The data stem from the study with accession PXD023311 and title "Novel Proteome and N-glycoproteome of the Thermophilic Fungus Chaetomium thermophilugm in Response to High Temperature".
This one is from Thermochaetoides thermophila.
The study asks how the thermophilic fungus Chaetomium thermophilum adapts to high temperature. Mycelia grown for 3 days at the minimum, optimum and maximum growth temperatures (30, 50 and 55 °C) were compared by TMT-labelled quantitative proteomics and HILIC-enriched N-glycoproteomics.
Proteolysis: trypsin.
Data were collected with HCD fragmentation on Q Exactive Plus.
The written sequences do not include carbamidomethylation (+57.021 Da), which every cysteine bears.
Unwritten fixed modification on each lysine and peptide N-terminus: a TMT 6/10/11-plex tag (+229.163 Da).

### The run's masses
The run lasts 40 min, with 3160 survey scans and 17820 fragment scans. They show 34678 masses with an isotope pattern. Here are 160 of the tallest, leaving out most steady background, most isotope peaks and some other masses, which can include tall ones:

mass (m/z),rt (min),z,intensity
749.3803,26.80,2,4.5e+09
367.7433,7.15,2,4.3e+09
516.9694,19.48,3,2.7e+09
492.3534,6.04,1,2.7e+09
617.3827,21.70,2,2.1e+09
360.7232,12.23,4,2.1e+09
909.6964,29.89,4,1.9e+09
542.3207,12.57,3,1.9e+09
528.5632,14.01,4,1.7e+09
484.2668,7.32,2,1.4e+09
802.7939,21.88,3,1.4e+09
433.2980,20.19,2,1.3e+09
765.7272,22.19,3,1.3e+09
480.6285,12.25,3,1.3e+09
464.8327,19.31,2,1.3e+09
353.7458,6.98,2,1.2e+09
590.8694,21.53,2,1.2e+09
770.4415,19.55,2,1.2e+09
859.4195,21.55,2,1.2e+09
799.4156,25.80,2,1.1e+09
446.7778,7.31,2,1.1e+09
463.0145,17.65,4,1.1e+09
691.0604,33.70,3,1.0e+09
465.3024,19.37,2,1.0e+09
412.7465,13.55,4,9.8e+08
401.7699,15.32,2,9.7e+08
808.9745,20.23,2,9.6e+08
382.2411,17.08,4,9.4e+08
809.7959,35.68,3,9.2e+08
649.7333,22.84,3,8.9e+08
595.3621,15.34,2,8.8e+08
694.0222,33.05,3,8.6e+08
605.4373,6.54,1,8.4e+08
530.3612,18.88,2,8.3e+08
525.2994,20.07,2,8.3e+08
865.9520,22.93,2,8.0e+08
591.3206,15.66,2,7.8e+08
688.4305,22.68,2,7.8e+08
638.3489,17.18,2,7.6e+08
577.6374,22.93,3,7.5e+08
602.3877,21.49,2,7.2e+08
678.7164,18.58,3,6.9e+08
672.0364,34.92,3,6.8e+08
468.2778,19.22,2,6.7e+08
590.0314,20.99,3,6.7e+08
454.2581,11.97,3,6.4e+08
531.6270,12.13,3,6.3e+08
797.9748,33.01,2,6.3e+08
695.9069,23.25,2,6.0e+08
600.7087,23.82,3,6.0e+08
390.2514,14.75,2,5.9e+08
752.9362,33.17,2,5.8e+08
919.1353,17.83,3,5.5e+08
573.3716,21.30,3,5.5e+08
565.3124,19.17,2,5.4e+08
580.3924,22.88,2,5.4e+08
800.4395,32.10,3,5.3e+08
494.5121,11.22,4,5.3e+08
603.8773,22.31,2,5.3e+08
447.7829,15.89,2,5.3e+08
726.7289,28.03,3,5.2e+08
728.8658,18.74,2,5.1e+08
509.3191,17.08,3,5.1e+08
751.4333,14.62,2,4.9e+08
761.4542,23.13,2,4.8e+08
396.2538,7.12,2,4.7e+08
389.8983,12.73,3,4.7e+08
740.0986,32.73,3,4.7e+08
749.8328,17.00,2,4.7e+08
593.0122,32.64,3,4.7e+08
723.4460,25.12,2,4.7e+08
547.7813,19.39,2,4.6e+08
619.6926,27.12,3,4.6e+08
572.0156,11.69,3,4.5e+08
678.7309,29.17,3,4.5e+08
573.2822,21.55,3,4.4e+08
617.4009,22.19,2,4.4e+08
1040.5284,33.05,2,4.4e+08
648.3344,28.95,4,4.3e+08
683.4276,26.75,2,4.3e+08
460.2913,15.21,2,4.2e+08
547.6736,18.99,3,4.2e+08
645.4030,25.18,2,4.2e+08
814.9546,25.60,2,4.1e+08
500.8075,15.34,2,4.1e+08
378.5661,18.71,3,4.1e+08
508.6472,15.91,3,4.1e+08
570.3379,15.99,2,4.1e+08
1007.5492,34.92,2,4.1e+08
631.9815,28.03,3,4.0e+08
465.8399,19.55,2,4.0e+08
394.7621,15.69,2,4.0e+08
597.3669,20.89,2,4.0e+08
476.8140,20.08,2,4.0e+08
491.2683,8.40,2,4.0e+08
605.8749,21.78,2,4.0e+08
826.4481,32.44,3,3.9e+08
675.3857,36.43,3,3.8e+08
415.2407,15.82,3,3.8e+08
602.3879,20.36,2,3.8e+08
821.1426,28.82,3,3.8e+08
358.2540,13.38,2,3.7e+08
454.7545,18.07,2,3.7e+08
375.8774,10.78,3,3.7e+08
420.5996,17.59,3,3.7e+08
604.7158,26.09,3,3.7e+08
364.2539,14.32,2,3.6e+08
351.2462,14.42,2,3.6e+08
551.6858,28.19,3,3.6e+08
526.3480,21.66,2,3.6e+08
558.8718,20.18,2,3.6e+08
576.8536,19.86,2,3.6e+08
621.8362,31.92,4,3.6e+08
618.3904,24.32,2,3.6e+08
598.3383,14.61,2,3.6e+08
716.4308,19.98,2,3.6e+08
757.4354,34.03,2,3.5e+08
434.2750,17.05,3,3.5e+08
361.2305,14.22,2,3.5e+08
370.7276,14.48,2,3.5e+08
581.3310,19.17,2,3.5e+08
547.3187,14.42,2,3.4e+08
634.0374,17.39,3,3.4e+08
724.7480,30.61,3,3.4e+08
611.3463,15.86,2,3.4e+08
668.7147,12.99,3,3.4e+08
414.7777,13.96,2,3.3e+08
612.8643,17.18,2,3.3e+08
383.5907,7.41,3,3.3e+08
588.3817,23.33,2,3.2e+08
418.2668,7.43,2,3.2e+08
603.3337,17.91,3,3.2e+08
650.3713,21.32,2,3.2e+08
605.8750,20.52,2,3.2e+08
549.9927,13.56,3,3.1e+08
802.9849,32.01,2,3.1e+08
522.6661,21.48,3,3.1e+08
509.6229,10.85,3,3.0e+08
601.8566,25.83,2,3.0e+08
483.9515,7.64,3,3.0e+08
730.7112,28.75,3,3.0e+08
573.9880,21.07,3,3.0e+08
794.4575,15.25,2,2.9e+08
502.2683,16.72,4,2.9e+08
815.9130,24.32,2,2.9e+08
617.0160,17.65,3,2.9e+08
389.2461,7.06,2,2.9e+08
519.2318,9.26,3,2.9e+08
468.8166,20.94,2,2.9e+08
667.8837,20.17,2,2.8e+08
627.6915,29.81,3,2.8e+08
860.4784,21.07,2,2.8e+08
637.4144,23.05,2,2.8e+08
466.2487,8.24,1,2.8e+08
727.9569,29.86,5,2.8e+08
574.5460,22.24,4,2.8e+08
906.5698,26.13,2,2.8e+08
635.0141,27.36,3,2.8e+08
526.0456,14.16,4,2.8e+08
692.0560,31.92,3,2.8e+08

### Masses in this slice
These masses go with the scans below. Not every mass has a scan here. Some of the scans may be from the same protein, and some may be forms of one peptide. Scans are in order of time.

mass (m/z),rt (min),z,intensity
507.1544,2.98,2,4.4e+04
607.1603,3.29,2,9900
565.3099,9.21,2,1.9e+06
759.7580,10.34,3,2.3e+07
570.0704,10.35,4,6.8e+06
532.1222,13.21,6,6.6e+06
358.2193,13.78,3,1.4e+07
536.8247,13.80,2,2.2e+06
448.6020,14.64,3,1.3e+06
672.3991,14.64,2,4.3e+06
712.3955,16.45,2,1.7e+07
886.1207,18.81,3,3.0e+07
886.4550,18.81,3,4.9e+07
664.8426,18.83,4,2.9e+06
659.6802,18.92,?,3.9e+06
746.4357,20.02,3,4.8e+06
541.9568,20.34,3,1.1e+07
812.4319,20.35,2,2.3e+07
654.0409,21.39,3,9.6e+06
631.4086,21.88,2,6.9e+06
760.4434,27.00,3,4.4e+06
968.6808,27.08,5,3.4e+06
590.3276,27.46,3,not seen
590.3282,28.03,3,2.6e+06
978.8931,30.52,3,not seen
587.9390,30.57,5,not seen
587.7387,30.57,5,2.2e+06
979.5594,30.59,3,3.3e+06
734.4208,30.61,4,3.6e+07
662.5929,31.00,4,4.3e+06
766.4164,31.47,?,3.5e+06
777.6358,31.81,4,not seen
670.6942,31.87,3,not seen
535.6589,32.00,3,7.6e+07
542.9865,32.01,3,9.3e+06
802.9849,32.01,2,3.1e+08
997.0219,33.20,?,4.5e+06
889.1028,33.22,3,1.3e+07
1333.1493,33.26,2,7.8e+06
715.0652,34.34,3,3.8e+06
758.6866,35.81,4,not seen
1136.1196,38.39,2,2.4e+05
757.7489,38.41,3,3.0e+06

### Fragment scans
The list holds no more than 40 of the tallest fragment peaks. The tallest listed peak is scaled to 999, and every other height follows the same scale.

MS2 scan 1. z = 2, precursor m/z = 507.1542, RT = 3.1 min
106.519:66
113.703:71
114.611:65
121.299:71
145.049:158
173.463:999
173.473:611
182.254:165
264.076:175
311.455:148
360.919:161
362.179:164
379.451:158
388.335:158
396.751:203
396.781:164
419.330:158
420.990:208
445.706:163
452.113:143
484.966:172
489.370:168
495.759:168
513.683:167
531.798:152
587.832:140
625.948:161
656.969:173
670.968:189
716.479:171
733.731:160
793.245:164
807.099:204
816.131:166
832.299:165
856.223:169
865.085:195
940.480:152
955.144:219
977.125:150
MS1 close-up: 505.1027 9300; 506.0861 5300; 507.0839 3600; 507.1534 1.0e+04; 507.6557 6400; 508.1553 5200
Suggested sequence: no peptide assigned

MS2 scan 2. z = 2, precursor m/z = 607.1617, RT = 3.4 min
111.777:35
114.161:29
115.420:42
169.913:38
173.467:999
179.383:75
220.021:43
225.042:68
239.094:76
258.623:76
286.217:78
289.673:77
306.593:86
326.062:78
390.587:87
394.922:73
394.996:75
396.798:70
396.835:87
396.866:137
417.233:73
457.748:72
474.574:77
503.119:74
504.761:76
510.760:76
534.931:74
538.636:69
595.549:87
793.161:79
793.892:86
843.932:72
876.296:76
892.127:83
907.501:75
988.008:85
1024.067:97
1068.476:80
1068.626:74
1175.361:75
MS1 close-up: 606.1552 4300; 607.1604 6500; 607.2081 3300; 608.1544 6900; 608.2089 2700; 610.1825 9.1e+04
Suggested sequence: no peptide assigned

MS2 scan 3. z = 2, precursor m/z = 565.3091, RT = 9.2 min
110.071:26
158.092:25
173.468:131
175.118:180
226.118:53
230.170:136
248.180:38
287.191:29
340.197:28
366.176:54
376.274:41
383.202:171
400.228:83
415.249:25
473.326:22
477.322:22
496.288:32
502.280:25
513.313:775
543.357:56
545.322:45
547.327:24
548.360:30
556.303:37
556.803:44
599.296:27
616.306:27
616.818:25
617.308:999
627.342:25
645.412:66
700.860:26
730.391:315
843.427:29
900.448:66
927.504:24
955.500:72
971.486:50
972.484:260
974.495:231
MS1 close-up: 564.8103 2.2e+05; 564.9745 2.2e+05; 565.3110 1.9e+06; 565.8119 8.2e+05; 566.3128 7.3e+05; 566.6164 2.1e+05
Suggested sequence: GGASDLPQR
Assignment confidence: 0.99
Alternatives: n/a
Fragment assignments: 175.118 = y1, 400.228 = y3, 513.313 = y4, 843.427 = y8, 287.191 = b1, 415.249 = b3, 502.280 = b4, 617.308 = b5, 730.391 = b6, 955.500 = b8, 158.092 = y1-NH3, 383.202 = y3-NH3, 496.288 = y4-NH3, 599.296 = b5-H2O, 927.504 = a8, 556.303 = precursor-H2O++, 556.803 = precursor-NH3++, 226.118 = internal PQ, 230.170 = cleaved tag

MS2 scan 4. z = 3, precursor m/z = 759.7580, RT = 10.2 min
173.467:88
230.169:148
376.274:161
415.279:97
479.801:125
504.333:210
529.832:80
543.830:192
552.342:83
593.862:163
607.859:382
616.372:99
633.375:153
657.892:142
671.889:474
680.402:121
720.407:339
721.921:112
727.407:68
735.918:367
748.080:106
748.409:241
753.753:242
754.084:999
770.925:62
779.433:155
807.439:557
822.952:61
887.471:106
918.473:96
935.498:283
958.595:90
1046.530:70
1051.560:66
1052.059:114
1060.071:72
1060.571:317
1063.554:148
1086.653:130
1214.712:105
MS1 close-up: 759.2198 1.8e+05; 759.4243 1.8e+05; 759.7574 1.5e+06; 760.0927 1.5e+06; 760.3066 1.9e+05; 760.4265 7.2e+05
Suggested sequence: KLEEQQQQSSEQK
Assignment confidence: 0.99
Alternatives: n/a
Fragment assignments: 376.274 = y1, 504.333 = y2, 633.375 = y3, 720.407 = y4, 807.439 = y5, 935.498 = y6, 1063.554 = y7, 415.279 = b3++, 958.595 = b4, 479.801 = b4++, 1086.653 = b5, 543.830 = b5++, 1214.712 = b6, 607.859 = b6++, 671.889 = b7++, 735.918 = b8++, 779.433 = b9++, 822.952 = b10++, 887.471 = b11++, 918.473 = y6-NH3, 1046.530 = y7-NH3, 727.407 = b8-NH3++, 770.925 = b9-NH3++, 753.753 = precursor-H2O+++, 754.084 = precursor-NH3+++, 230.169 = cleaved tag

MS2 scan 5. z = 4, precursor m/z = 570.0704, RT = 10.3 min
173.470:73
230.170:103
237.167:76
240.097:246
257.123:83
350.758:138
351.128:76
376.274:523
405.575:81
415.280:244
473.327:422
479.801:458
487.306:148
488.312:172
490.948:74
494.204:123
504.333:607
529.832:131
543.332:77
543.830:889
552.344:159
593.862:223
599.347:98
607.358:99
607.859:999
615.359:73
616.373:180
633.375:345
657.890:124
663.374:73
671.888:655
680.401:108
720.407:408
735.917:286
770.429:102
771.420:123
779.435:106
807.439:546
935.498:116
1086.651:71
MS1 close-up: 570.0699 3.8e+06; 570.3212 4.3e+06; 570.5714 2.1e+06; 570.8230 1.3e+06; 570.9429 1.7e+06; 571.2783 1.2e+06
The same neutral mass as scan 4, at another charge and at about the same time. Shared peaks include that scan's b8++, b9++, y1, y2, y3, y4, y5 and y6.
Suggested sequence: KLEEQQQQSSEQK
Assignment confidence: 0.99
Alternatives: n/a
Fragment assignments: 376.274 = y1, 504.333 = y2, 633.375 = y3, 720.407 = y4, 807.439 = y5, 935.498 = y6, 350.758 = b2++, 415.280 = b3++, 479.801 = b4++, 1086.651 = b5, 543.830 = b5++, 607.859 = b6++, 671.888 = b7++, 735.917 = b8++, 779.435 = b9++, 487.306 = y2-NH3, 615.359 = y3-H2O, 599.347 = b6-NH3++, 663.374 = b7-NH3++, 770.429 = b9-H2O++, 257.123 = internal QQ, 230.170 = cleaved tag

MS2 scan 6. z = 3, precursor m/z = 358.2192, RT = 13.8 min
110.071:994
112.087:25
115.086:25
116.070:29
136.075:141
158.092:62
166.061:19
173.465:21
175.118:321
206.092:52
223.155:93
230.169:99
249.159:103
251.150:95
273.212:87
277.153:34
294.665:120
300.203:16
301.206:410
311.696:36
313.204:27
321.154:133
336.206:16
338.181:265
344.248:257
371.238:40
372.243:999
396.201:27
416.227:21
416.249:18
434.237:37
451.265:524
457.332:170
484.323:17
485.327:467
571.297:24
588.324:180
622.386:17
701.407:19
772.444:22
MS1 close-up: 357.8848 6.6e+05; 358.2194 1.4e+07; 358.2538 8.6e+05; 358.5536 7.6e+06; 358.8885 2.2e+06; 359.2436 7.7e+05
Suggested sequence: AAIHLYR
Assignment confidence: 0.99
Alternatives: n/a
Fragment assignments: 175.118 = y1, 338.181 = y2, 451.265 = y3, 588.324 = y4, 294.665 = y4++, 701.407 = y5, 772.444 = y6, 301.206 = b1, 372.243 = b2, 485.327 = b3, 622.386 = b4, 311.696 = b4++, 158.092 = y1-NH3, 321.154 = y2-NH3, 434.237 = y3-NH3, 571.297 = y4-NH3, 273.212 = a1, 344.248 = a2, 457.332 = a3, 223.155 = internal IH-CO, 249.159 = internal LY-CO, 251.150 = internal IH, 277.153 = internal LY, 110.071 = immonium H, 112.087 = immonium R-NH3, 136.075 = immonium Y, 230.169 = cleaved tag

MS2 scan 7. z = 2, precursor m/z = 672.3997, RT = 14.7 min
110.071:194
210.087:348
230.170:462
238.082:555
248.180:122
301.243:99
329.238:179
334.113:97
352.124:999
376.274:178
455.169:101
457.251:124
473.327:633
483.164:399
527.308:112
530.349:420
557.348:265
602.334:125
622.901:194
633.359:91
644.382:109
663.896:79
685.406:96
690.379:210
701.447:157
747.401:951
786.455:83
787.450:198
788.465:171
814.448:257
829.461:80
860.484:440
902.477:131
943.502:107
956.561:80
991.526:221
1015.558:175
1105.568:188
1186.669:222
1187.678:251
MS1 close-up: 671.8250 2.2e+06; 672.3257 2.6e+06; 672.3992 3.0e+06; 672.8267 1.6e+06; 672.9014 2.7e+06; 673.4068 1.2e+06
Suggested sequence: VIDQEPGK
Assignment confidence: 0.98
Alternatives: n/a
Fragment assignments: 376.274 = y1, 530.349 = y3, 787.450 = y5, 902.477 = y6, 1015.558 = y7, 329.238 = b1, 557.348 = b3, 685.406 = b4, 814.448 = b5, 301.243 = a1, 786.455 = a5, 230.170 = cleaved tag

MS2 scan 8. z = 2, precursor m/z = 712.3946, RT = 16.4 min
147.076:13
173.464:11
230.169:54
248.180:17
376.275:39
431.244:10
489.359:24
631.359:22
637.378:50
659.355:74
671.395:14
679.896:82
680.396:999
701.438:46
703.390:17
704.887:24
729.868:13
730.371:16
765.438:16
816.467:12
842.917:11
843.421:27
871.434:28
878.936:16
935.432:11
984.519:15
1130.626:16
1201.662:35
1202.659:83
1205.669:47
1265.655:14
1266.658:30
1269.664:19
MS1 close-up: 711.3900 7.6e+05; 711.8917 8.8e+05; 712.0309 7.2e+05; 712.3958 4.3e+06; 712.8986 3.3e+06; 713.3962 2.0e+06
Suggested sequence: GGSLDM(ox)EIK
Assignment confidence: 0.90
Alternatives: n/a
Fragment assignments: 376.275 = y1, 489.359 = y2, 765.438 = y4, 431.244 = b3, 659.355 = b5, 935.432 = b7, 701.438 = y4-CH4SO, 816.467 = y5-CH4SO, 871.434 = b7-CH4SO, 984.519 = b8-CH4SO, 631.359 = a5, 680.396 = precursor-CH4SO++, 703.390 = precursor-H2O++, 230.169 = cleaved tag

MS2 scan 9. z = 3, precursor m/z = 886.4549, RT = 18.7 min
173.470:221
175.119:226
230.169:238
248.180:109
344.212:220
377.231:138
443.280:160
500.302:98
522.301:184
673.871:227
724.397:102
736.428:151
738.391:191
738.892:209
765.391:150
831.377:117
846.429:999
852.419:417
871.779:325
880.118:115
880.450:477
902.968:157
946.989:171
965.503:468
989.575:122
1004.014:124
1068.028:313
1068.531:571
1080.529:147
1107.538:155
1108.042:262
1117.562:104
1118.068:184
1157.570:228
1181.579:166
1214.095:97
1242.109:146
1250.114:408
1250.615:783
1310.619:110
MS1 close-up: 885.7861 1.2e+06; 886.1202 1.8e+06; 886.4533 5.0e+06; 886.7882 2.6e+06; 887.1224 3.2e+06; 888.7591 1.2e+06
Suggested sequence: NVGPRPGVGGPEETDISGGEVFTR selected as M+1
Assignment confidence: 0.99
Alternatives: n/a
Fragment assignments: 175.119 = y1, 522.301 = y4, 765.391 = y7, 852.419 = y8, 965.503 = y9, 1080.529 = y10, 1181.579 = y11, 1310.619 = y12, 1107.538 = y22++, 344.212 = b1, 443.280 = b2, 500.302 = b3, 377.231 = b5++, 673.871 = b12++, 738.391 = b13++, 846.429 = b15++, 902.968 = b16++, 1068.028 = b20++, 1117.562 = b21++, 736.428 = b5-NH3, 989.575 = b8-NH3, 880.118 = precursor-H2O+++, 880.450 = precursor-NH3+++, 230.169 = cleaved tag, 738.892 = b13++ iso1, 1068.531 = b20++ iso1, 1108.042 = y22++ iso1, 1118.068 = b21++ iso1

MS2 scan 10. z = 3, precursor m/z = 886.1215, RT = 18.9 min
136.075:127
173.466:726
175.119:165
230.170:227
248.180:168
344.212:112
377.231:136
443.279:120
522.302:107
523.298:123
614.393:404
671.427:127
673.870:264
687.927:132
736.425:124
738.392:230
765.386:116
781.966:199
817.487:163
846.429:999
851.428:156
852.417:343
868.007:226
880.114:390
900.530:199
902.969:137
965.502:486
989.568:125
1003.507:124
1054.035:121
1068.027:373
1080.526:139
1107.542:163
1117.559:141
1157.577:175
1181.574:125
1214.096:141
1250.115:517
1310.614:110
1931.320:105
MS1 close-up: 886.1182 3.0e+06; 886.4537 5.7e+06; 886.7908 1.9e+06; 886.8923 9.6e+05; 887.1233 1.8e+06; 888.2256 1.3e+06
Suggested sequence: NVGPRPGVGGPEETDISGGEVFTR
Assignment confidence: 0.99
Alternatives: n/a
Fragment assignments: 175.119 = y1, 522.302 = y4, 765.386 = y7, 852.417 = y8, 965.502 = y9, 1080.526 = y10, 1181.574 = y11, 1310.614 = y12, 1107.542 = y22++, 344.212 = b1, 443.279 = b2, 377.231 = b5++, 673.870 = b12++, 738.392 = b13++, 846.429 = b15++, 902.969 = b16++, 1003.507 = b19++, 1068.027 = b20++, 1117.559 = b21++, 736.425 = b5-NH3, 989.568 = b8-NH3, 880.114 = precursor-H2O+++, 230.170 = cleaved tag

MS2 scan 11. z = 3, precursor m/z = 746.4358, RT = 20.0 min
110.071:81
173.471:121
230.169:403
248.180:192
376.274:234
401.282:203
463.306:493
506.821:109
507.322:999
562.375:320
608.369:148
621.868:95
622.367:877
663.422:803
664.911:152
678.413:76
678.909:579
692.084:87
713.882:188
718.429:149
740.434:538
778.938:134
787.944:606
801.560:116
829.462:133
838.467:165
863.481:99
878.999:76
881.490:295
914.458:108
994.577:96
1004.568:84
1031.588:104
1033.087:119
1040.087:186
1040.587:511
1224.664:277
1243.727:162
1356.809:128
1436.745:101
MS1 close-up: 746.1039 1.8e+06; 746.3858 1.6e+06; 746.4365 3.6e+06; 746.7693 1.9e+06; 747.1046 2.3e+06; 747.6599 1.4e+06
Suggested sequence: TLKPDTEIW(diox)TVSK
Assignment confidence: 0.90
Alternatives: n/a
Fragment assignments: 376.274 = y1, 463.306 = y2, 562.375 = y3, 663.422 = y4, 881.490 = y5, 994.577 = y6, 1224.664 = y8, 1436.745 = y10, 801.560 = b3, 401.282 = b3++, 507.322 = b5++, 1243.727 = b7, 622.367 = b7++, 1356.809 = b8, 678.909 = b8++, 787.944 = b9++, 838.467 = b10++, 863.481 = y5-H2O, 778.938 = b9-H2O++, 829.462 = b10-H2O++, 878.999 = b11-H2O++, 740.434 = precursor-H2O+++, 230.169 = cleaved tag

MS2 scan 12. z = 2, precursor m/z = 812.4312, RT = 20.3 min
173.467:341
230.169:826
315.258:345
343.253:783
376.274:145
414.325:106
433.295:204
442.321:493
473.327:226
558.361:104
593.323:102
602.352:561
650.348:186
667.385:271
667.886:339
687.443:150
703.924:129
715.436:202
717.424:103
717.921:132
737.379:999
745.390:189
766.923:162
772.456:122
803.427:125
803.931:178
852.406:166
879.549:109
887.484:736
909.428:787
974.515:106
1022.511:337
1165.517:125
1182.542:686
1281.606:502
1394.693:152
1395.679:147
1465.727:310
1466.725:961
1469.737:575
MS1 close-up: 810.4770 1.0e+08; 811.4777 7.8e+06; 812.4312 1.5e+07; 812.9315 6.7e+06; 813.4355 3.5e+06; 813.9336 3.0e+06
Suggested sequence: LVCIGDSGCGK
Assignment confidence: 0.99
Alternatives: n/a
Fragment assignments: 376.274 = y1, 433.295 = y2, 593.323 = y3, 650.348 = y4, 737.379 = y5, 852.406 = y6, 909.428 = y7, 1022.511 = y8, 1182.542 = y9, 1281.606 = y10, 343.253 = b1, 442.321 = b2, 602.352 = b3, 715.436 = b4, 772.456 = b5, 887.484 = b6, 974.515 = b7, 1165.517 = y9-NH3, 315.258 = a1, 414.325 = a2, 687.443 = a4, 803.427 = precursor-H2O++, 230.169 = cleaved tag, 803.931 = precursor-H2O++ iso1

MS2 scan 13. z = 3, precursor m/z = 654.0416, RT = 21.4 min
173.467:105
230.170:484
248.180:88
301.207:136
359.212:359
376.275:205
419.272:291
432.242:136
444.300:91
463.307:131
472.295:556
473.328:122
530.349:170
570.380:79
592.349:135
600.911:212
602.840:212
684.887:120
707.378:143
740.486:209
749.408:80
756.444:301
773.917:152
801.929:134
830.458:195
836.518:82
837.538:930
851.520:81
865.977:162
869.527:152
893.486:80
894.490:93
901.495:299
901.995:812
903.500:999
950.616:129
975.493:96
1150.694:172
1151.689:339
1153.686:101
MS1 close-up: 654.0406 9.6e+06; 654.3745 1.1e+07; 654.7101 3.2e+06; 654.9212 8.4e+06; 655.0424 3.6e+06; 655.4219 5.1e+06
Suggested sequence: ALGVGELVERDESK
Assignment confidence: 0.99
Alternatives: n/a
Fragment assignments: 376.275 = y1, 463.307 = y2, 592.349 = y3, 707.378 = y4, 432.242 = y5++, 602.840 = y8++, 773.917 = y12++, 830.458 = y13++, 301.207 = b1, 570.380 = b4, 756.444 = b6, 869.527 = b7, 684.887 = b11++, 749.408 = b12++, 975.493 = y6-NH3, 851.520 = b7-H2O, 230.170 = cleaved tag

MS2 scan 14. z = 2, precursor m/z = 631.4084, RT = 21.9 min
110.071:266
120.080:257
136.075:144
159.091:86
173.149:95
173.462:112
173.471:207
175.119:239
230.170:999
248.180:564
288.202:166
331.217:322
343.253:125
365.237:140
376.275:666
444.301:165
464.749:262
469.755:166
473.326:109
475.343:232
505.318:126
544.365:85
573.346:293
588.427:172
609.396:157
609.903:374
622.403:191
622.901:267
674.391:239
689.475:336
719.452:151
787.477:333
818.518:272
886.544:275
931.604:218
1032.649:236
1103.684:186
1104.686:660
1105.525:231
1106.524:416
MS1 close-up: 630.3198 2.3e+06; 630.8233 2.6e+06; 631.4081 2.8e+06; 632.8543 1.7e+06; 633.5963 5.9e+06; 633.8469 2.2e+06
Suggested sequence: TIETLVK
Assignment confidence: 0.99
Alternatives: n/a
Fragment assignments: 376.275 = y1, 475.343 = y2, 588.427 = y3, 689.475 = y4, 818.518 = y5, 931.604 = y6, 331.217 = b1, 444.301 = b2, 573.346 = b3, 674.391 = b4, 787.477 = b5, 886.544 = b6, 622.403 = precursor-H2O++, 622.901 = precursor-NH3++, 230.170 = cleaved tag

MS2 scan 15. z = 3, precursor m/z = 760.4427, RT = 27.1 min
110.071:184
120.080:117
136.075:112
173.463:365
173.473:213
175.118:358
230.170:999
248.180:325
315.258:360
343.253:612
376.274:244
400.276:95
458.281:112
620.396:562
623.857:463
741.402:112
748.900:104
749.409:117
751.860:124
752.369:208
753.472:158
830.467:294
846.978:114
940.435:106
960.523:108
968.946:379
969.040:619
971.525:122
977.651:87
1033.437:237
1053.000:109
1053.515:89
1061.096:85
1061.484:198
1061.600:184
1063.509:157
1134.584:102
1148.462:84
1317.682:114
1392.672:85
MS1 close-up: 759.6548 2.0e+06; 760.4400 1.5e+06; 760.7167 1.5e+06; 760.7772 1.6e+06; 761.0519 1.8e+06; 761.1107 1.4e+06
Suggested sequence: LPFCQENLAKPFK
Assignment confidence: 0.90
Alternatives: n/a
Fragment assignments: 376.274 = y1, 620.396 = y3, 977.651 = y4, 846.978 = y10++, 969.040 = y12++, 343.253 = b1, 830.467 = b10++, 960.523 = y12-NH3++, 315.258 = a1, 120.080 = immonium F, 230.170 = cleaved tag

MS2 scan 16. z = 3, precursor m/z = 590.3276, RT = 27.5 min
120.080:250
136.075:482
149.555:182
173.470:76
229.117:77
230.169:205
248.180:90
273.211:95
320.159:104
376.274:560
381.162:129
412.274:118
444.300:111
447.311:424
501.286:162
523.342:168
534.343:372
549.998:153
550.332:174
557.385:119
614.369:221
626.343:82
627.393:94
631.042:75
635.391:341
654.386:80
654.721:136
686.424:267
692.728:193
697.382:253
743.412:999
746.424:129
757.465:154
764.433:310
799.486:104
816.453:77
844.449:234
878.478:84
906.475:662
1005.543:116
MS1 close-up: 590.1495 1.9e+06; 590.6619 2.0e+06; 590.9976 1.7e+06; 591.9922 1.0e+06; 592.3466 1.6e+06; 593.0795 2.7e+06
Suggested sequence: N(deam)GVLEYVETSAK
Assignment confidence: 0.95
Alternatives: n/a
Fragment assignments: 376.274 = y1, 447.311 = y2, 534.343 = y3, 635.391 = y4, 764.433 = y5, 501.286 = b3, 614.369 = b4, 743.412 = b5, 906.475 = b6, 1005.543 = b7, 746.424 = y5-H2O, 878.478 = a6, 229.117 = internal VE, 136.075 = immonium Y, 230.169 = cleaved tag

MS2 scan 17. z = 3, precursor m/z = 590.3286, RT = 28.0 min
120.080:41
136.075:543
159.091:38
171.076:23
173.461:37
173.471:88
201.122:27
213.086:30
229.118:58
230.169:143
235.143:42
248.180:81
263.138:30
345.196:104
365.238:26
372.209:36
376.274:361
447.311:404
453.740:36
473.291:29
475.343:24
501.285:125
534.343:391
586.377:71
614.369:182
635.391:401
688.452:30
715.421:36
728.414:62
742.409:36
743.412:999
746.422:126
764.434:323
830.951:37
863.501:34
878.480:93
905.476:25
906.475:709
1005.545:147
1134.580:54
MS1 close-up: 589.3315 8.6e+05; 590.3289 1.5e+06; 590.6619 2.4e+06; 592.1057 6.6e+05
Same precursor as scan 16. Shared peaks include scan 16's b5, b6, b7, y1, y2, y3, y4 and y5.
Suggested sequence: N(deam)GVLEYVETSAK
Assignment confidence: 0.99
Alternatives: n/a
Fragment assignments: 376.274 = y1, 447.311 = y2, 534.343 = y3, 635.391 = y4, 764.434 = y5, 863.501 = y6, 345.196 = b1, 501.285 = b3, 614.369 = b4, 743.412 = b5, 906.475 = b6, 1005.545 = b7, 1134.580 = b8, 746.422 = y5-H2O, 473.291 = a3, 586.377 = a4, 715.421 = a5, 878.480 = a6, 201.122 = internal VE-CO, 229.118 = internal VE, 235.143 = internal YV-CO, 263.138 = internal YV, 136.075 = immonium Y, 230.169 = cleaved tag

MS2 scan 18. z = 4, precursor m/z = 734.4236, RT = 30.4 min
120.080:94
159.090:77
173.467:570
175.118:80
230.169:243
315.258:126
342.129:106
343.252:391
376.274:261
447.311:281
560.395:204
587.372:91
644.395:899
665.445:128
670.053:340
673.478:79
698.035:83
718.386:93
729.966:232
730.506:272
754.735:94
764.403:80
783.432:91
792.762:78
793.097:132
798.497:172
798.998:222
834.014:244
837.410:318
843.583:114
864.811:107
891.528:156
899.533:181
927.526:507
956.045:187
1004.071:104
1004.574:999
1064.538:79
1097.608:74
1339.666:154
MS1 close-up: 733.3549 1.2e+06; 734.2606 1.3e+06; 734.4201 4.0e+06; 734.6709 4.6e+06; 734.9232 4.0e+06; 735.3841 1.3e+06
Suggested sequence: IPFGPWPEDAHEKELGLLAK
Assignment confidence: 0.99
Alternatives: n/a
Fragment assignments: 376.274 = y1, 447.311 = y2, 560.395 = y3, 673.478 = y4, 730.506 = y5, 843.583 = y6, 665.445 = y8++, 729.966 = y9++, 798.497 = y10++, 834.014 = y11++, 891.528 = y12++, 956.045 = y13++, 1004.574 = y14++, 670.053 = y14+++, 1097.608 = y15++, 783.432 = y17+++, 864.811 = y19+++, 343.252 = b1, 587.372 = b3, 644.395 = b4, 927.526 = b6, 698.035 = b14+++, 754.735 = b16+++, 315.258 = a1, 899.533 = a6, 342.129 = internal PED, 120.080 = immonium F, 159.090 = immonium W, 230.169 = cleaved tag, 798.998 = y10++ iso1

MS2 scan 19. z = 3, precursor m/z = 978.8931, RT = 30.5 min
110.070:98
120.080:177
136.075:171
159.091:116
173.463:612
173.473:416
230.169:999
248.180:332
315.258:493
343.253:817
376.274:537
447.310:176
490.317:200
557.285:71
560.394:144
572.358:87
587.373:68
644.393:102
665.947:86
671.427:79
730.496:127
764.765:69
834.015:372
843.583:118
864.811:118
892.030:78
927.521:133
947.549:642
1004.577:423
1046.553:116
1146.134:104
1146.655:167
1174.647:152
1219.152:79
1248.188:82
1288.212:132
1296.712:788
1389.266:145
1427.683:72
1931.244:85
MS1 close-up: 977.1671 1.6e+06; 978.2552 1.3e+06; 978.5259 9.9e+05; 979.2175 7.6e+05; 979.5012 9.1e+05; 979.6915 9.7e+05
The same neutral mass as scan 18, at another charge and at about the same time. The peaks in common include that scan's y1, y2, y3, y5, y6, y11++, y14++ and y19+++.
Suggested sequence: IPFGPWPEDAHEKELGLLAK
Assignment confidence: 0.99
Alternatives: n/a
Fragment assignments: 376.274 = y1, 447.310 = y2, 560.394 = y3, 730.496 = y5, 843.583 = y6, 834.015 = y11++, 1004.577 = y14++, 1146.134 = y16++, 1174.647 = y17++, 1248.188 = y18++, 1296.712 = y19++, 864.811 = y19+++, 343.253 = b1, 587.373 = b3, 644.393 = b4, 927.521 = b6, 1046.553 = b14++, 1288.212 = y19-NH3++, 315.258 = a1, 110.070 = immonium H, 120.080 = immonium F, 159.091 = immonium W, 230.169 = cleaved tag

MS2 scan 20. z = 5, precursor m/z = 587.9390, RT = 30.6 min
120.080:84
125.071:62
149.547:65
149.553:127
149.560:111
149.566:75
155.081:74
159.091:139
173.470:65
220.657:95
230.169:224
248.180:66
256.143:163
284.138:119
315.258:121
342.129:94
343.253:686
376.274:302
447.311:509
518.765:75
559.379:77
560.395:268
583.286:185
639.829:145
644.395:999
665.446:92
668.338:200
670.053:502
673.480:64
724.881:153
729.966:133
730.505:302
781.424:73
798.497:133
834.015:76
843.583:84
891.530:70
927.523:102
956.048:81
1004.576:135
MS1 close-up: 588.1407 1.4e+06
Suggested sequence: IPFGPWPEDAHEKELGLLAK selected as M+1
Assignment confidence: 0.99
Alternatives: n/a
Fragment assignments: 376.274 = y1, 447.311 = y2, 560.395 = y3, 673.480 = y4, 730.505 = y5, 843.583 = y6, 665.446 = y8++, 729.966 = y9++, 798.497 = y10++, 834.015 = y11++, 891.530 = y12++, 956.048 = y13++, 1004.576 = y14++, 670.053 = y14+++, 343.253 = b1, 644.395 = b4, 927.523 = b6, 315.258 = a1, 559.379 = a3, 155.081 = internal GP, 256.143 = internal PW-CO, 284.138 = internal PW, 342.129 = internal PED, 120.080 = immonium F, 159.091 = immonium W, 230.169 = cleaved tag

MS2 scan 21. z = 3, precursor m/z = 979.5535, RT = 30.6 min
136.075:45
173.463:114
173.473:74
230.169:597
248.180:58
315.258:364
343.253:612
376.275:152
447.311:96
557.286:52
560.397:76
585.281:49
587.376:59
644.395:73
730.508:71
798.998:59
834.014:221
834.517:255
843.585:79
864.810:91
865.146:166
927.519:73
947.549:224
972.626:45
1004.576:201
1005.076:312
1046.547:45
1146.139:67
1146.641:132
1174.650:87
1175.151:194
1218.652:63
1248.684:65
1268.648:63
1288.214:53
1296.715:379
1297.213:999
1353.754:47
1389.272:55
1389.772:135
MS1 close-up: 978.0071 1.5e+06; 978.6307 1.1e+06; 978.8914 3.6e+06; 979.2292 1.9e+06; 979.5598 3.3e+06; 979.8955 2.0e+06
Suggested sequence: IPFGPWPEDAHEKELGLLAK selected as M+2
Assignment confidence: 0.90
Alternatives: n/a
Fragment assignments: 376.275 = y1, 447.311 = y2, 560.397 = y3, 843.585 = y6, 972.626 = y7, 834.014 = y11++, 1004.576 = y14++, 1146.139 = y16++, 1174.650 = y17++, 1296.715 = y19++, 864.810 = y19+++, 343.253 = b1, 587.376 = b3, 644.395 = b4, 927.519 = b6, 1268.648 = b9, 1046.547 = b14++, 315.258 = a1, 585.281 = internal PFGPW, 230.169 = cleaved tag, 834.517 = y11++ iso1, 865.146 = y19+++ iso1, 1005.076 = y14++ iso1, 1146.641 = y16++ iso1, 1175.151 = y17++ iso1, 1297.213 = y19++ iso1

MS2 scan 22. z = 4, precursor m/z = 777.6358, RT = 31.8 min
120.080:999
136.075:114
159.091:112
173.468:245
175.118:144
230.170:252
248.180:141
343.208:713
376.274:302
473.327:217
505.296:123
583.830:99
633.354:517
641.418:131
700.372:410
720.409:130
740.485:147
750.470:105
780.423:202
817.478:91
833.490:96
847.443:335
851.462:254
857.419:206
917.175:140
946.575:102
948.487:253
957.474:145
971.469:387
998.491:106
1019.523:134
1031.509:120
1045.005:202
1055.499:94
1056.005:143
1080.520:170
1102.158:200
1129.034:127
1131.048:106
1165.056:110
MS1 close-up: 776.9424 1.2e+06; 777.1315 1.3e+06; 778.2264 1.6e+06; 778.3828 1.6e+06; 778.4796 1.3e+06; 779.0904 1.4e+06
Suggested sequence: no confident match

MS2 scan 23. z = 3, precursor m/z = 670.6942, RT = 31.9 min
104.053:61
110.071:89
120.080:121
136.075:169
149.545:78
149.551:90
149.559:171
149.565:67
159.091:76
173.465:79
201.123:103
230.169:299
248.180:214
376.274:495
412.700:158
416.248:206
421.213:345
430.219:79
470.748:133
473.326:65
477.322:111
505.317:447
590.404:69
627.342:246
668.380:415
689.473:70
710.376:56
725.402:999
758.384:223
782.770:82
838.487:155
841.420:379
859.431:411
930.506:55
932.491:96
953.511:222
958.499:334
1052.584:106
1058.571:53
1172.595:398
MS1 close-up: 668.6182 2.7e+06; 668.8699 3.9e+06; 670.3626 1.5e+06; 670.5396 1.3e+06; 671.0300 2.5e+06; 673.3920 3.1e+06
Suggested sequence: WPNMTVVDIGYEK
Assignment confidence: 0.99
Alternatives: n/a
Fragment assignments: 376.274 = y1, 505.317 = y2, 668.380 = y3, 725.402 = y4, 838.487 = y5, 953.511 = y6, 1052.584 = y7, 416.248 = b1, 627.342 = b3, 758.384 = b4, 859.431 = b5, 958.499 = b6, 1172.595 = b8, 841.420 = b5-H2O, 930.506 = a6, 201.123 = internal TV, 104.053 = immonium M, 136.075 = immonium Y, 159.091 = immonium W, 230.169 = cleaved tag

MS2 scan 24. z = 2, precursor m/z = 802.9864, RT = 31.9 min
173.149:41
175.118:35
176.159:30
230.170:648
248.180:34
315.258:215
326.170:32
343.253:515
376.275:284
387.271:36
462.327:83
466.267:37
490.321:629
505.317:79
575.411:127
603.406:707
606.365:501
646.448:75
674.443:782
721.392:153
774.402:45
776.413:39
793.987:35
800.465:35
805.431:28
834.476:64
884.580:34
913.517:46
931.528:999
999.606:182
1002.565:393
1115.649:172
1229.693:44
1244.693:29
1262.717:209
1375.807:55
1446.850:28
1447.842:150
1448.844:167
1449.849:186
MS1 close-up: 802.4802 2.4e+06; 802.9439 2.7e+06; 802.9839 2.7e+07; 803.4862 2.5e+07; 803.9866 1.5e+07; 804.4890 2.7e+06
Suggested sequence: LFLAPLDTEK
Assignment confidence: 0.99
Alternatives: n/a
Fragment assignments: 376.275 = y1, 505.317 = y2, 606.365 = y3, 721.392 = y4, 834.476 = y5, 931.528 = y6, 466.267 = y6++, 1002.565 = y7, 1115.649 = y8, 1262.717 = y9, 343.253 = b1, 490.321 = b2, 603.406 = b3, 674.443 = b4, 884.580 = b6, 999.606 = b7, 1229.693 = b9, 913.517 = y6-H2O, 315.258 = a1, 462.327 = a2, 575.411 = a3, 646.448 = a4, 793.987 = precursor-H2O++, 326.170 = internal PLD, 230.170 = cleaved tag

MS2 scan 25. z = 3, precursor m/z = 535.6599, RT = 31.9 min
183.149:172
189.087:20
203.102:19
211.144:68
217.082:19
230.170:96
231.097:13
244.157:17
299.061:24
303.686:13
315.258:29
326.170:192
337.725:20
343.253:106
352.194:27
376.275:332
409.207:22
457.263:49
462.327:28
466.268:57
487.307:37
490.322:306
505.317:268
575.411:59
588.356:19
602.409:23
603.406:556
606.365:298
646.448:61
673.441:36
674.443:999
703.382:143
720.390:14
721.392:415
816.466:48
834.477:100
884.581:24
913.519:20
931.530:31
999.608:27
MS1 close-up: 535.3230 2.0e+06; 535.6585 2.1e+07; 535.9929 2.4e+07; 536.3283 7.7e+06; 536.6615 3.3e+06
Same neutral mass as scan 24, in a different charge state and at about the same time. The peaks in common include that scan's b7, y1, y2, y3, y4, y5, y6 and y6++.
Suggested sequence: LFLAPLDTEK
Assignment confidence: 0.99
Alternatives: n/a
Fragment assignments: 376.275 = y1, 505.317 = y2, 606.365 = y3, 303.686 = y3++, 721.392 = y4, 834.477 = y5, 931.530 = y6, 466.268 = y6++, 343.253 = b1, 490.322 = b2, 603.406 = b3, 674.443 = b4, 884.581 = b6, 999.608 = b7, 487.307 = y2-H2O, 244.157 = y2-H2O++, 588.356 = y3-H2O, 703.382 = y4-H2O, 352.194 = y4-H2O++, 816.466 = y5-H2O, 913.519 = y6-H2O, 457.263 = y6-H2O++, 315.258 = a1, 462.327 = a2, 575.411 = a3, 646.448 = a4, 183.149 = internal PL-CO, 189.087 = internal DT-CO, 203.102 = internal TE-CO, 211.144 = internal PL, 217.082 = internal DT, 231.097 = internal TE, 326.170 = internal PLD, 230.170 = cleaved tag

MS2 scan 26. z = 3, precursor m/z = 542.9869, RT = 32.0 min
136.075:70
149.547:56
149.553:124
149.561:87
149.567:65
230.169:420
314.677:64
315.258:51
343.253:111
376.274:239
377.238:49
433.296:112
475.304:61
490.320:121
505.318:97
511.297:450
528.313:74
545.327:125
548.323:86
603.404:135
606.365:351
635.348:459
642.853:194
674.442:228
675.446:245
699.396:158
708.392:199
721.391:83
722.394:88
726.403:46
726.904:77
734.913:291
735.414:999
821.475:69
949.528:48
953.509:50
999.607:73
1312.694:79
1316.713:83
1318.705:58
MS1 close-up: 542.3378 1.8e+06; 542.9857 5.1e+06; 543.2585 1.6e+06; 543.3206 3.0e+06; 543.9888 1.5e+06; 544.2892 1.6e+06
Relative to scan 24, this peptide measures about 21.98 Da heavier. The peaks in common include scan 24's b1, b2, b3, b4, y1, y2 and y3. Shifted by that mass: scan 24's y6 to 953.509.
Suggested sequence: LFLAPLDTEK, carrying a sodium ion in place of a proton (+21.982 Da) at an undetermined site
Assignment confidence: 0.90
Alternatives: n/a
Fragment assignments: 376.274 = y1, 505.318 = y2, 606.365 = y3, 953.509 = y6, 642.853 = y9++, 343.253 = b1, 490.320 = b2, 603.404 = b3, 674.442 = b4, 315.258 = a1, 230.169 = cleaved tag

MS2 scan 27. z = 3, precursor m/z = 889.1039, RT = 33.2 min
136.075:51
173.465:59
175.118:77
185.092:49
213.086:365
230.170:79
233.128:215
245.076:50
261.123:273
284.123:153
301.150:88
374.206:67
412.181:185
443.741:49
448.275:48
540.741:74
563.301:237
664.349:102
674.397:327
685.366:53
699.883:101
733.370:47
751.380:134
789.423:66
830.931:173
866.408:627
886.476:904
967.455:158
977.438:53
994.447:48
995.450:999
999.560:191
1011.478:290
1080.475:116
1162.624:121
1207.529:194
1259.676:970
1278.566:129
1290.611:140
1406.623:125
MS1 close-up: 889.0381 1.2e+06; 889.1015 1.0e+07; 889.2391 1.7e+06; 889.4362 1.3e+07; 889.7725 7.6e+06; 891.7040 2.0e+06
Suggested sequence: AFDTSDEPDAQPYLPDSILWR
Assignment confidence: 0.99
Alternatives: n/a
Fragment assignments: 175.118 = y1, 674.397 = y5, 789.423 = y6, 886.476 = y7, 443.741 = y7++, 999.560 = y8, 1162.624 = y9, 1259.676 = y10, 448.275 = b2, 563.301 = b3, 664.349 = b4, 751.380 = b5, 866.408 = b6, 995.450 = b7, 1207.529 = b9, 1278.566 = b10, 1406.623 = b11, 685.366 = y11-H2O++, 733.370 = b5-H2O, 977.438 = b7-H2O, 967.455 = a7, 185.092 = internal PD-CO, 213.086 = internal PD, 233.128 = internal PY-CO, 245.076 = internal DE, 261.123 = internal PY, 284.123 = internal PDA, 374.206 = internal PYL, 412.181 = internal PDAQ, 136.075 = immonium Y, 230.170 = cleaved tag

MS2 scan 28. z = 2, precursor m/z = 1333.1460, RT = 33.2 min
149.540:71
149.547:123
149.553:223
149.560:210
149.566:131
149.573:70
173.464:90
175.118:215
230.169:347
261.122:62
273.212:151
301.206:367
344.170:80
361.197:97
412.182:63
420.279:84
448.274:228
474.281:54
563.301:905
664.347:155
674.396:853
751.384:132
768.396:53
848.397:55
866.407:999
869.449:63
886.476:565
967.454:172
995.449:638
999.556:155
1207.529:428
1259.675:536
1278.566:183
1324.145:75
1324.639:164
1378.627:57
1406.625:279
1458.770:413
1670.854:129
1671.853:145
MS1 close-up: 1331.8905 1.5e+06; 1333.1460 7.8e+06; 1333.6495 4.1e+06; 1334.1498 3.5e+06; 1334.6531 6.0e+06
The same neutral mass as scan 27, in a different charge state and at about the same time. Recurring here: that scan's b9, b10, b11, y1, y5, y7, y8 and y10.
Suggested sequence: AFDTSDEPDAQPYLPDSILWR
Assignment confidence: 0.99
Alternatives: n/a
Fragment assignments: 175.118 = y1, 361.197 = y2, 474.281 = y3, 674.396 = y5, 886.476 = y7, 999.556 = y8, 1259.675 = y10, 1458.770 = y12, 1670.854 = y14, 301.206 = b1, 448.274 = b2, 563.301 = b3, 664.347 = b4, 751.384 = b5, 866.407 = b6, 995.449 = b7, 1207.529 = b9, 1278.566 = b10, 1406.625 = b11, 344.170 = y2-NH3, 869.449 = y7-NH3, 848.397 = b6-H2O, 273.212 = a1, 420.279 = a2, 967.454 = a7, 1378.627 = a11, 1324.145 = precursor-H2O++, 1324.639 = precursor-NH3++, 261.122 = internal PY, 412.182 = internal PDAQ, 230.169 = cleaved tag, 1671.853 = y14 iso1

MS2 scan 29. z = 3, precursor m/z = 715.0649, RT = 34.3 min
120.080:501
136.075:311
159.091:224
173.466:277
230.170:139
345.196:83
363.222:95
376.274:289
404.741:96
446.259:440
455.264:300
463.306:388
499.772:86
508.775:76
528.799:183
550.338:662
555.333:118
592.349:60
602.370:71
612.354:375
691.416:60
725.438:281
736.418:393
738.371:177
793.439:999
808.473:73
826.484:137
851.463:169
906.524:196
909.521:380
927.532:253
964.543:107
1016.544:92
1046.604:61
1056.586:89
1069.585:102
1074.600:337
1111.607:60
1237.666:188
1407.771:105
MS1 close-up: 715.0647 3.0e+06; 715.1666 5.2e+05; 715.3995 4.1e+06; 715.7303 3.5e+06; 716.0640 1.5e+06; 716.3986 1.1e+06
Suggested sequence: DPIGITTFYIGWSSK
Assignment confidence: 0.99
Alternatives: n/a
Fragment assignments: 376.274 = y1, 463.306 = y2, 550.338 = y3, 736.418 = y4, 793.439 = y5, 906.524 = y6, 1069.585 = y7, 345.196 = b1, 555.333 = b3, 612.354 = b4, 725.438 = b5, 826.484 = b6, 927.532 = b7, 1074.600 = b8, 1237.666 = b9, 1407.771 = b11, 808.473 = b6-H2O, 909.521 = b7-H2O, 1056.586 = b8-H2O, 1046.604 = a8, 120.080 = immonium F, 136.075 = immonium Y, 159.091 = immonium W, 230.170 = cleaved tag
Further peaks fit a co-eluting peptide: TTGITETTFIIGELTYR/3 at m/z 715.73, with 602.370 = b4, 851.463 = y7, 964.543 = y8, 1111.607 = y9

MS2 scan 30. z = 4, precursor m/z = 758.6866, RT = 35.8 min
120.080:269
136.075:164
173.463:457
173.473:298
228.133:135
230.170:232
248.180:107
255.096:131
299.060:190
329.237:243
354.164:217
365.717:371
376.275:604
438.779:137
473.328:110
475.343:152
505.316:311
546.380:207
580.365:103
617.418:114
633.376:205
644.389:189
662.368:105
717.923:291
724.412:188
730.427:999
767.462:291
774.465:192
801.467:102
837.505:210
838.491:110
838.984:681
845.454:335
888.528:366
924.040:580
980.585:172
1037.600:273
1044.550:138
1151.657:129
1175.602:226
Suggested sequence: VPFLDKEFLEVALNIDPQEK
Assignment confidence: 0.99
Alternatives: n/a
Fragment assignments: 376.275 = y1, 505.316 = y2, 633.376 = y3, 730.427 = y4, 365.717 = y4++, 845.454 = y5, 329.237 = b1, 801.467 = b5, 644.389 = b7++, 717.923 = b8++, 774.465 = b9++, 838.984 = b10++, 888.528 = b11++, 924.040 = b12++, 980.585 = b13++, 1037.600 = b14++, 1151.657 = b16++, 228.133 = internal LN, 120.080 = immonium F, 230.170 = cleaved tag

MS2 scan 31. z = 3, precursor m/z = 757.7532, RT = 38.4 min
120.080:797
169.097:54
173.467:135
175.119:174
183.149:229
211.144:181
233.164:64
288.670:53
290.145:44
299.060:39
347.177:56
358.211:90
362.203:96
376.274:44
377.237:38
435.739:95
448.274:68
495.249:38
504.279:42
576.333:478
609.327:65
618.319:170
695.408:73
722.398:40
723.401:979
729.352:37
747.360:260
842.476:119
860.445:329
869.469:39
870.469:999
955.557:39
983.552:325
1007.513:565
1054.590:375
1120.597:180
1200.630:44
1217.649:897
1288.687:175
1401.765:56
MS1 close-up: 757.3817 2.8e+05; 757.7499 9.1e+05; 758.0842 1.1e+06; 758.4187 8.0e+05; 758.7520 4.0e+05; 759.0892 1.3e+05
Suggested sequence: FAQFFIAPLFLENTLDR
Assignment confidence: 0.90
Alternatives: n/a
Fragment assignments: 175.119 = y1, 290.145 = y2, 504.279 = y4, 618.319 = y5, 747.360 = y6, 860.445 = y7, 1007.513 = y8, 1120.597 = y9, 1217.649 = y10, 609.327 = y10++, 1288.687 = y11, 1401.765 = y12, 377.237 = b1, 448.274 = b2, 576.333 = b3, 723.401 = b4, 870.469 = b5, 983.552 = b6, 1054.590 = b7, 729.352 = y6-H2O, 1200.630 = y10-NH3, 695.408 = a4, 842.476 = a5, 955.557 = a6, 169.097 = internal AP, 183.149 = internal PL-CO, 211.144 = internal PL, 358.211 = internal PLF, 120.080 = immonium F

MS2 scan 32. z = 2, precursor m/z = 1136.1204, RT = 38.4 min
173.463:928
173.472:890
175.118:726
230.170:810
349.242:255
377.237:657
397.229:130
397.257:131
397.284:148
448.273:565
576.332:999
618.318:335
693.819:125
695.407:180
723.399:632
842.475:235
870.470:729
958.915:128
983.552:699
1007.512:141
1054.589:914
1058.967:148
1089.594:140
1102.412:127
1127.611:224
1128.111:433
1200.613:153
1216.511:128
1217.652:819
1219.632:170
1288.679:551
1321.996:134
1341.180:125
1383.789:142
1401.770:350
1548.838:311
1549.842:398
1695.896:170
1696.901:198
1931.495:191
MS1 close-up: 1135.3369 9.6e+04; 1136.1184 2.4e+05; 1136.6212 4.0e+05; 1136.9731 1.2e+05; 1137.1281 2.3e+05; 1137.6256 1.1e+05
The same neutral mass as scan 31, in a different charge state and at about the same time. The peaks in common include that scan's b6, b7, y1, y5, y8, y10, y11 and y12.
Suggested sequence: FAQFFIAPLFLENTLDR
Assignment confidence: 0.99
Alternatives: n/a
Fragment assignments: 175.118 = y1, 618.318 = y5, 1007.512 = y8, 1217.652 = y10, 1288.679 = y11, 1401.770 = y12, 1548.838 = y13, 1695.896 = y14, 377.237 = b1, 448.273 = b2, 576.332 = b3, 723.399 = b4, 870.470 = b5, 983.552 = b6, 1054.589 = b7, 1200.613 = y10-NH3, 349.242 = a1, 695.407 = a4, 842.475 = a5, 1127.611 = precursor-NH3++, 230.170 = cleaved tag, 1128.111 = precursor-NH3++ iso1, 1549.842 = y13 iso1, 1696.901 = y14 iso1

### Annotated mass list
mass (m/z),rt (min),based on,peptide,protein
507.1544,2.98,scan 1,unknown,-
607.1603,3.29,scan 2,unknown,-
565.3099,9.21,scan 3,GGASDLPQR,Ubiquitin carboxyl-terminal hydrolase-like protein (G0S6J3)
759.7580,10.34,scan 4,KLEEQQQQSSEQK,Putative chromatin structure remodeling complex protein (G0S882)
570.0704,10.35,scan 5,KLEEQQQQSSEQK,Putative chromatin structure remodeling complex protein (G0S882)
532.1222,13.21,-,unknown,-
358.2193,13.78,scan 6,AAIHLYR,N-acetyltransferase domain-containing protein (G0SEE8)
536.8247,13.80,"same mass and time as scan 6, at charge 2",AAIHLYR,N-acetyltransferase domain-containing protein (G0SEE8)
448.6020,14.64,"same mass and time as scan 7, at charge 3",VIDQEPGK,Ubiquitin carboxyl-terminal hydrolase-like protein (G0S6J3)
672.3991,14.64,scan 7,VIDQEPGK,Ubiquitin carboxyl-terminal hydrolase-like protein (G0S6J3)
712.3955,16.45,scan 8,GGSLDM(ox)EIK,Carbon-sulfur lyase-like protein (G0SDD3)
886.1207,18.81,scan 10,NVGPRPGVGGPEETDISGGEVFTR,Putative chromatin structure remodeling complex protein (G0S882)
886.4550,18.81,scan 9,NVGPRPGVGGPEETDISGGEVFTR selected as M+1,Putative chromatin structure remodeling complex protein (G0S882)
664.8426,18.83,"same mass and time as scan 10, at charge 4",NVGPRPGVGGPEETDISGGEVFTR,Putative chromatin structure remodeling complex protein (G0S882)
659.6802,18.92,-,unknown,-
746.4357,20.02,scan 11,TLKPDTEIW(diox)TVSK,Carbon-sulfur lyase-like protein (G0SDD3)
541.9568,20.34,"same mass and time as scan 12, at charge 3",LVCIGDSGCGK,GTP-binding protein (G0S038)
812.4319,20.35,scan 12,LVCIGDSGCGK,GTP-binding protein (G0S038)
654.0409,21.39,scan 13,ALGVGELVERDESK,N-acetyltransferase domain-containing protein (G0SEE8)
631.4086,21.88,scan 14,TIETLVK,Ubiquitin carboxyl-terminal hydrolase-like protein (G0S6J3)
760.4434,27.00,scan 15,LPFCQENLAKPFK,Carbon-sulfur lyase-like protein (G0SDD3)
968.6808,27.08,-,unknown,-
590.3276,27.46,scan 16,N(deam)GVLEYVETSAK,GTP-binding protein (G0S038)
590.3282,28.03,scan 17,N(deam)GVLEYVETSAK,GTP-binding protein (G0S038)
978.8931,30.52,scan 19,IPFGPWPEDAHEKELGLLAK,Methyltransferase-like protein (G0SFV0)
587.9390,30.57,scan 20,IPFGPWPEDAHEKELGLLAK selected as M+1,Methyltransferase-like protein (G0SFV0)
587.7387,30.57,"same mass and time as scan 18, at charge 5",IPFGPWPEDAHEKELGLLAK,Methyltransferase-like protein (G0SFV0)
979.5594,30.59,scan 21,IPFGPWPEDAHEKELGLLAK selected as M+2,Methyltransferase-like protein (G0SFV0)
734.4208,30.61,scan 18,IPFGPWPEDAHEKELGLLAK,Methyltransferase-like protein (G0SFV0)
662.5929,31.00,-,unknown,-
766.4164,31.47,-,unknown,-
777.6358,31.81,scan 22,unknown,-
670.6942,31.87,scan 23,WPNMTVVDIGYEK,Putative chromatin structure remodeling complex protein (G0S882)
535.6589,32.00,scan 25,LFLAPLDTEK,Methyltransferase-like protein (G0SFV0)
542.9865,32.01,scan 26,LFLAPLDTEK with a sodium ion in place of a proton (+21.982 Da); the site is not settled,Methyltransferase-like protein (G0SFV0)
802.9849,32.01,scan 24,LFLAPLDTEK,Methyltransferase-like protein (G0SFV0)
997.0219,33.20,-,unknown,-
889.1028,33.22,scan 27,AFDTSDEPDAQPYLPDSILWR,asparagine synthase (glutamine-hydrolyzing) (G0SEB2)
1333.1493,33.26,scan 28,AFDTSDEPDAQPYLPDSILWR,asparagine synthase (glutamine-hydrolyzing) (G0SEB2)
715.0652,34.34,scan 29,DPIGITTFYIGWSSK,asparagine synthase (glutamine-hydrolyzing) (G0SEB2)
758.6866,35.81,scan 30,VPFLDKEFLEVALNIDPQEK,asparagine synthase (glutamine-hydrolyzing) (G0SEB2)
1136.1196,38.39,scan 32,FAQFFIAPLFLENTLDR,Ubiquitin carboxyl-terminal hydrolase-like protein (G0S6J3)
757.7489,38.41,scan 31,FAQFFIAPLFLENTLDR,Ubiquitin carboxyl-terminal hydrolase-like protein (G0S6J3)

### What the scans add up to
- Scans 3, 7, 14, 31 and 32: 4 peptides of Ubiquitin carboxyl-terminal hydrolase-like protein (CTHT_0026420, G0S6J3, Chaetomium thermophilum). These scans cover residues 154-170, 1314-1322, 1406-1412 and 2501-2508 of its 2887 residues.
- Scans 4, 5, 9, 10 and 23: 3 peptides of Putative chromatin structure remodeling complex protein (CTHT_0037900, G0S882, Chaetomium thermophilum). These scans cover residues 167-179, 195-218 and 441-453 of its 819 residues.
- Scans 6 and 13: 2 peptides of N-acetyltransferase domain-containing protein (CTHT_0063490, G0SEE8, Chaetomium thermophilum). These scans cover residues 127-133 and 228-241 of its 243 residues.
- Scans 8, 11 and 15: 3 peptides of Carbon-sulfur lyase-like protein (CTHT_0051380, G0SDD3, Chaetomium thermophilum). These scans cover residues 97-105 and 107-132 of its 136 residues.
- Scans 12, 16 and 17: 2 peptides of GTP-binding protein (CTHT_0008620, G0S038, Chaetomium thermophilum). These scans cover residues 12-22 and 230-241 of its 315 residues.
- Scans 18, 19, 20, 21, 24, 25 and 26: 2 peptides of Methyltransferase-like protein (CTHT_0072220, G0SFV0, Chaetomium thermophilum). These scans cover residues 105-114 and 275-294 of its 353 residues.
- Scans 27, 28, 29 and 30: 3 peptides of asparagine synthase (glutamine-hydrolyzing) (CTHT_0063130, G0SEB2, Chaetomium thermophilum). These scans cover residues 129-143, 417-436 and 451-471 of its 565 residues.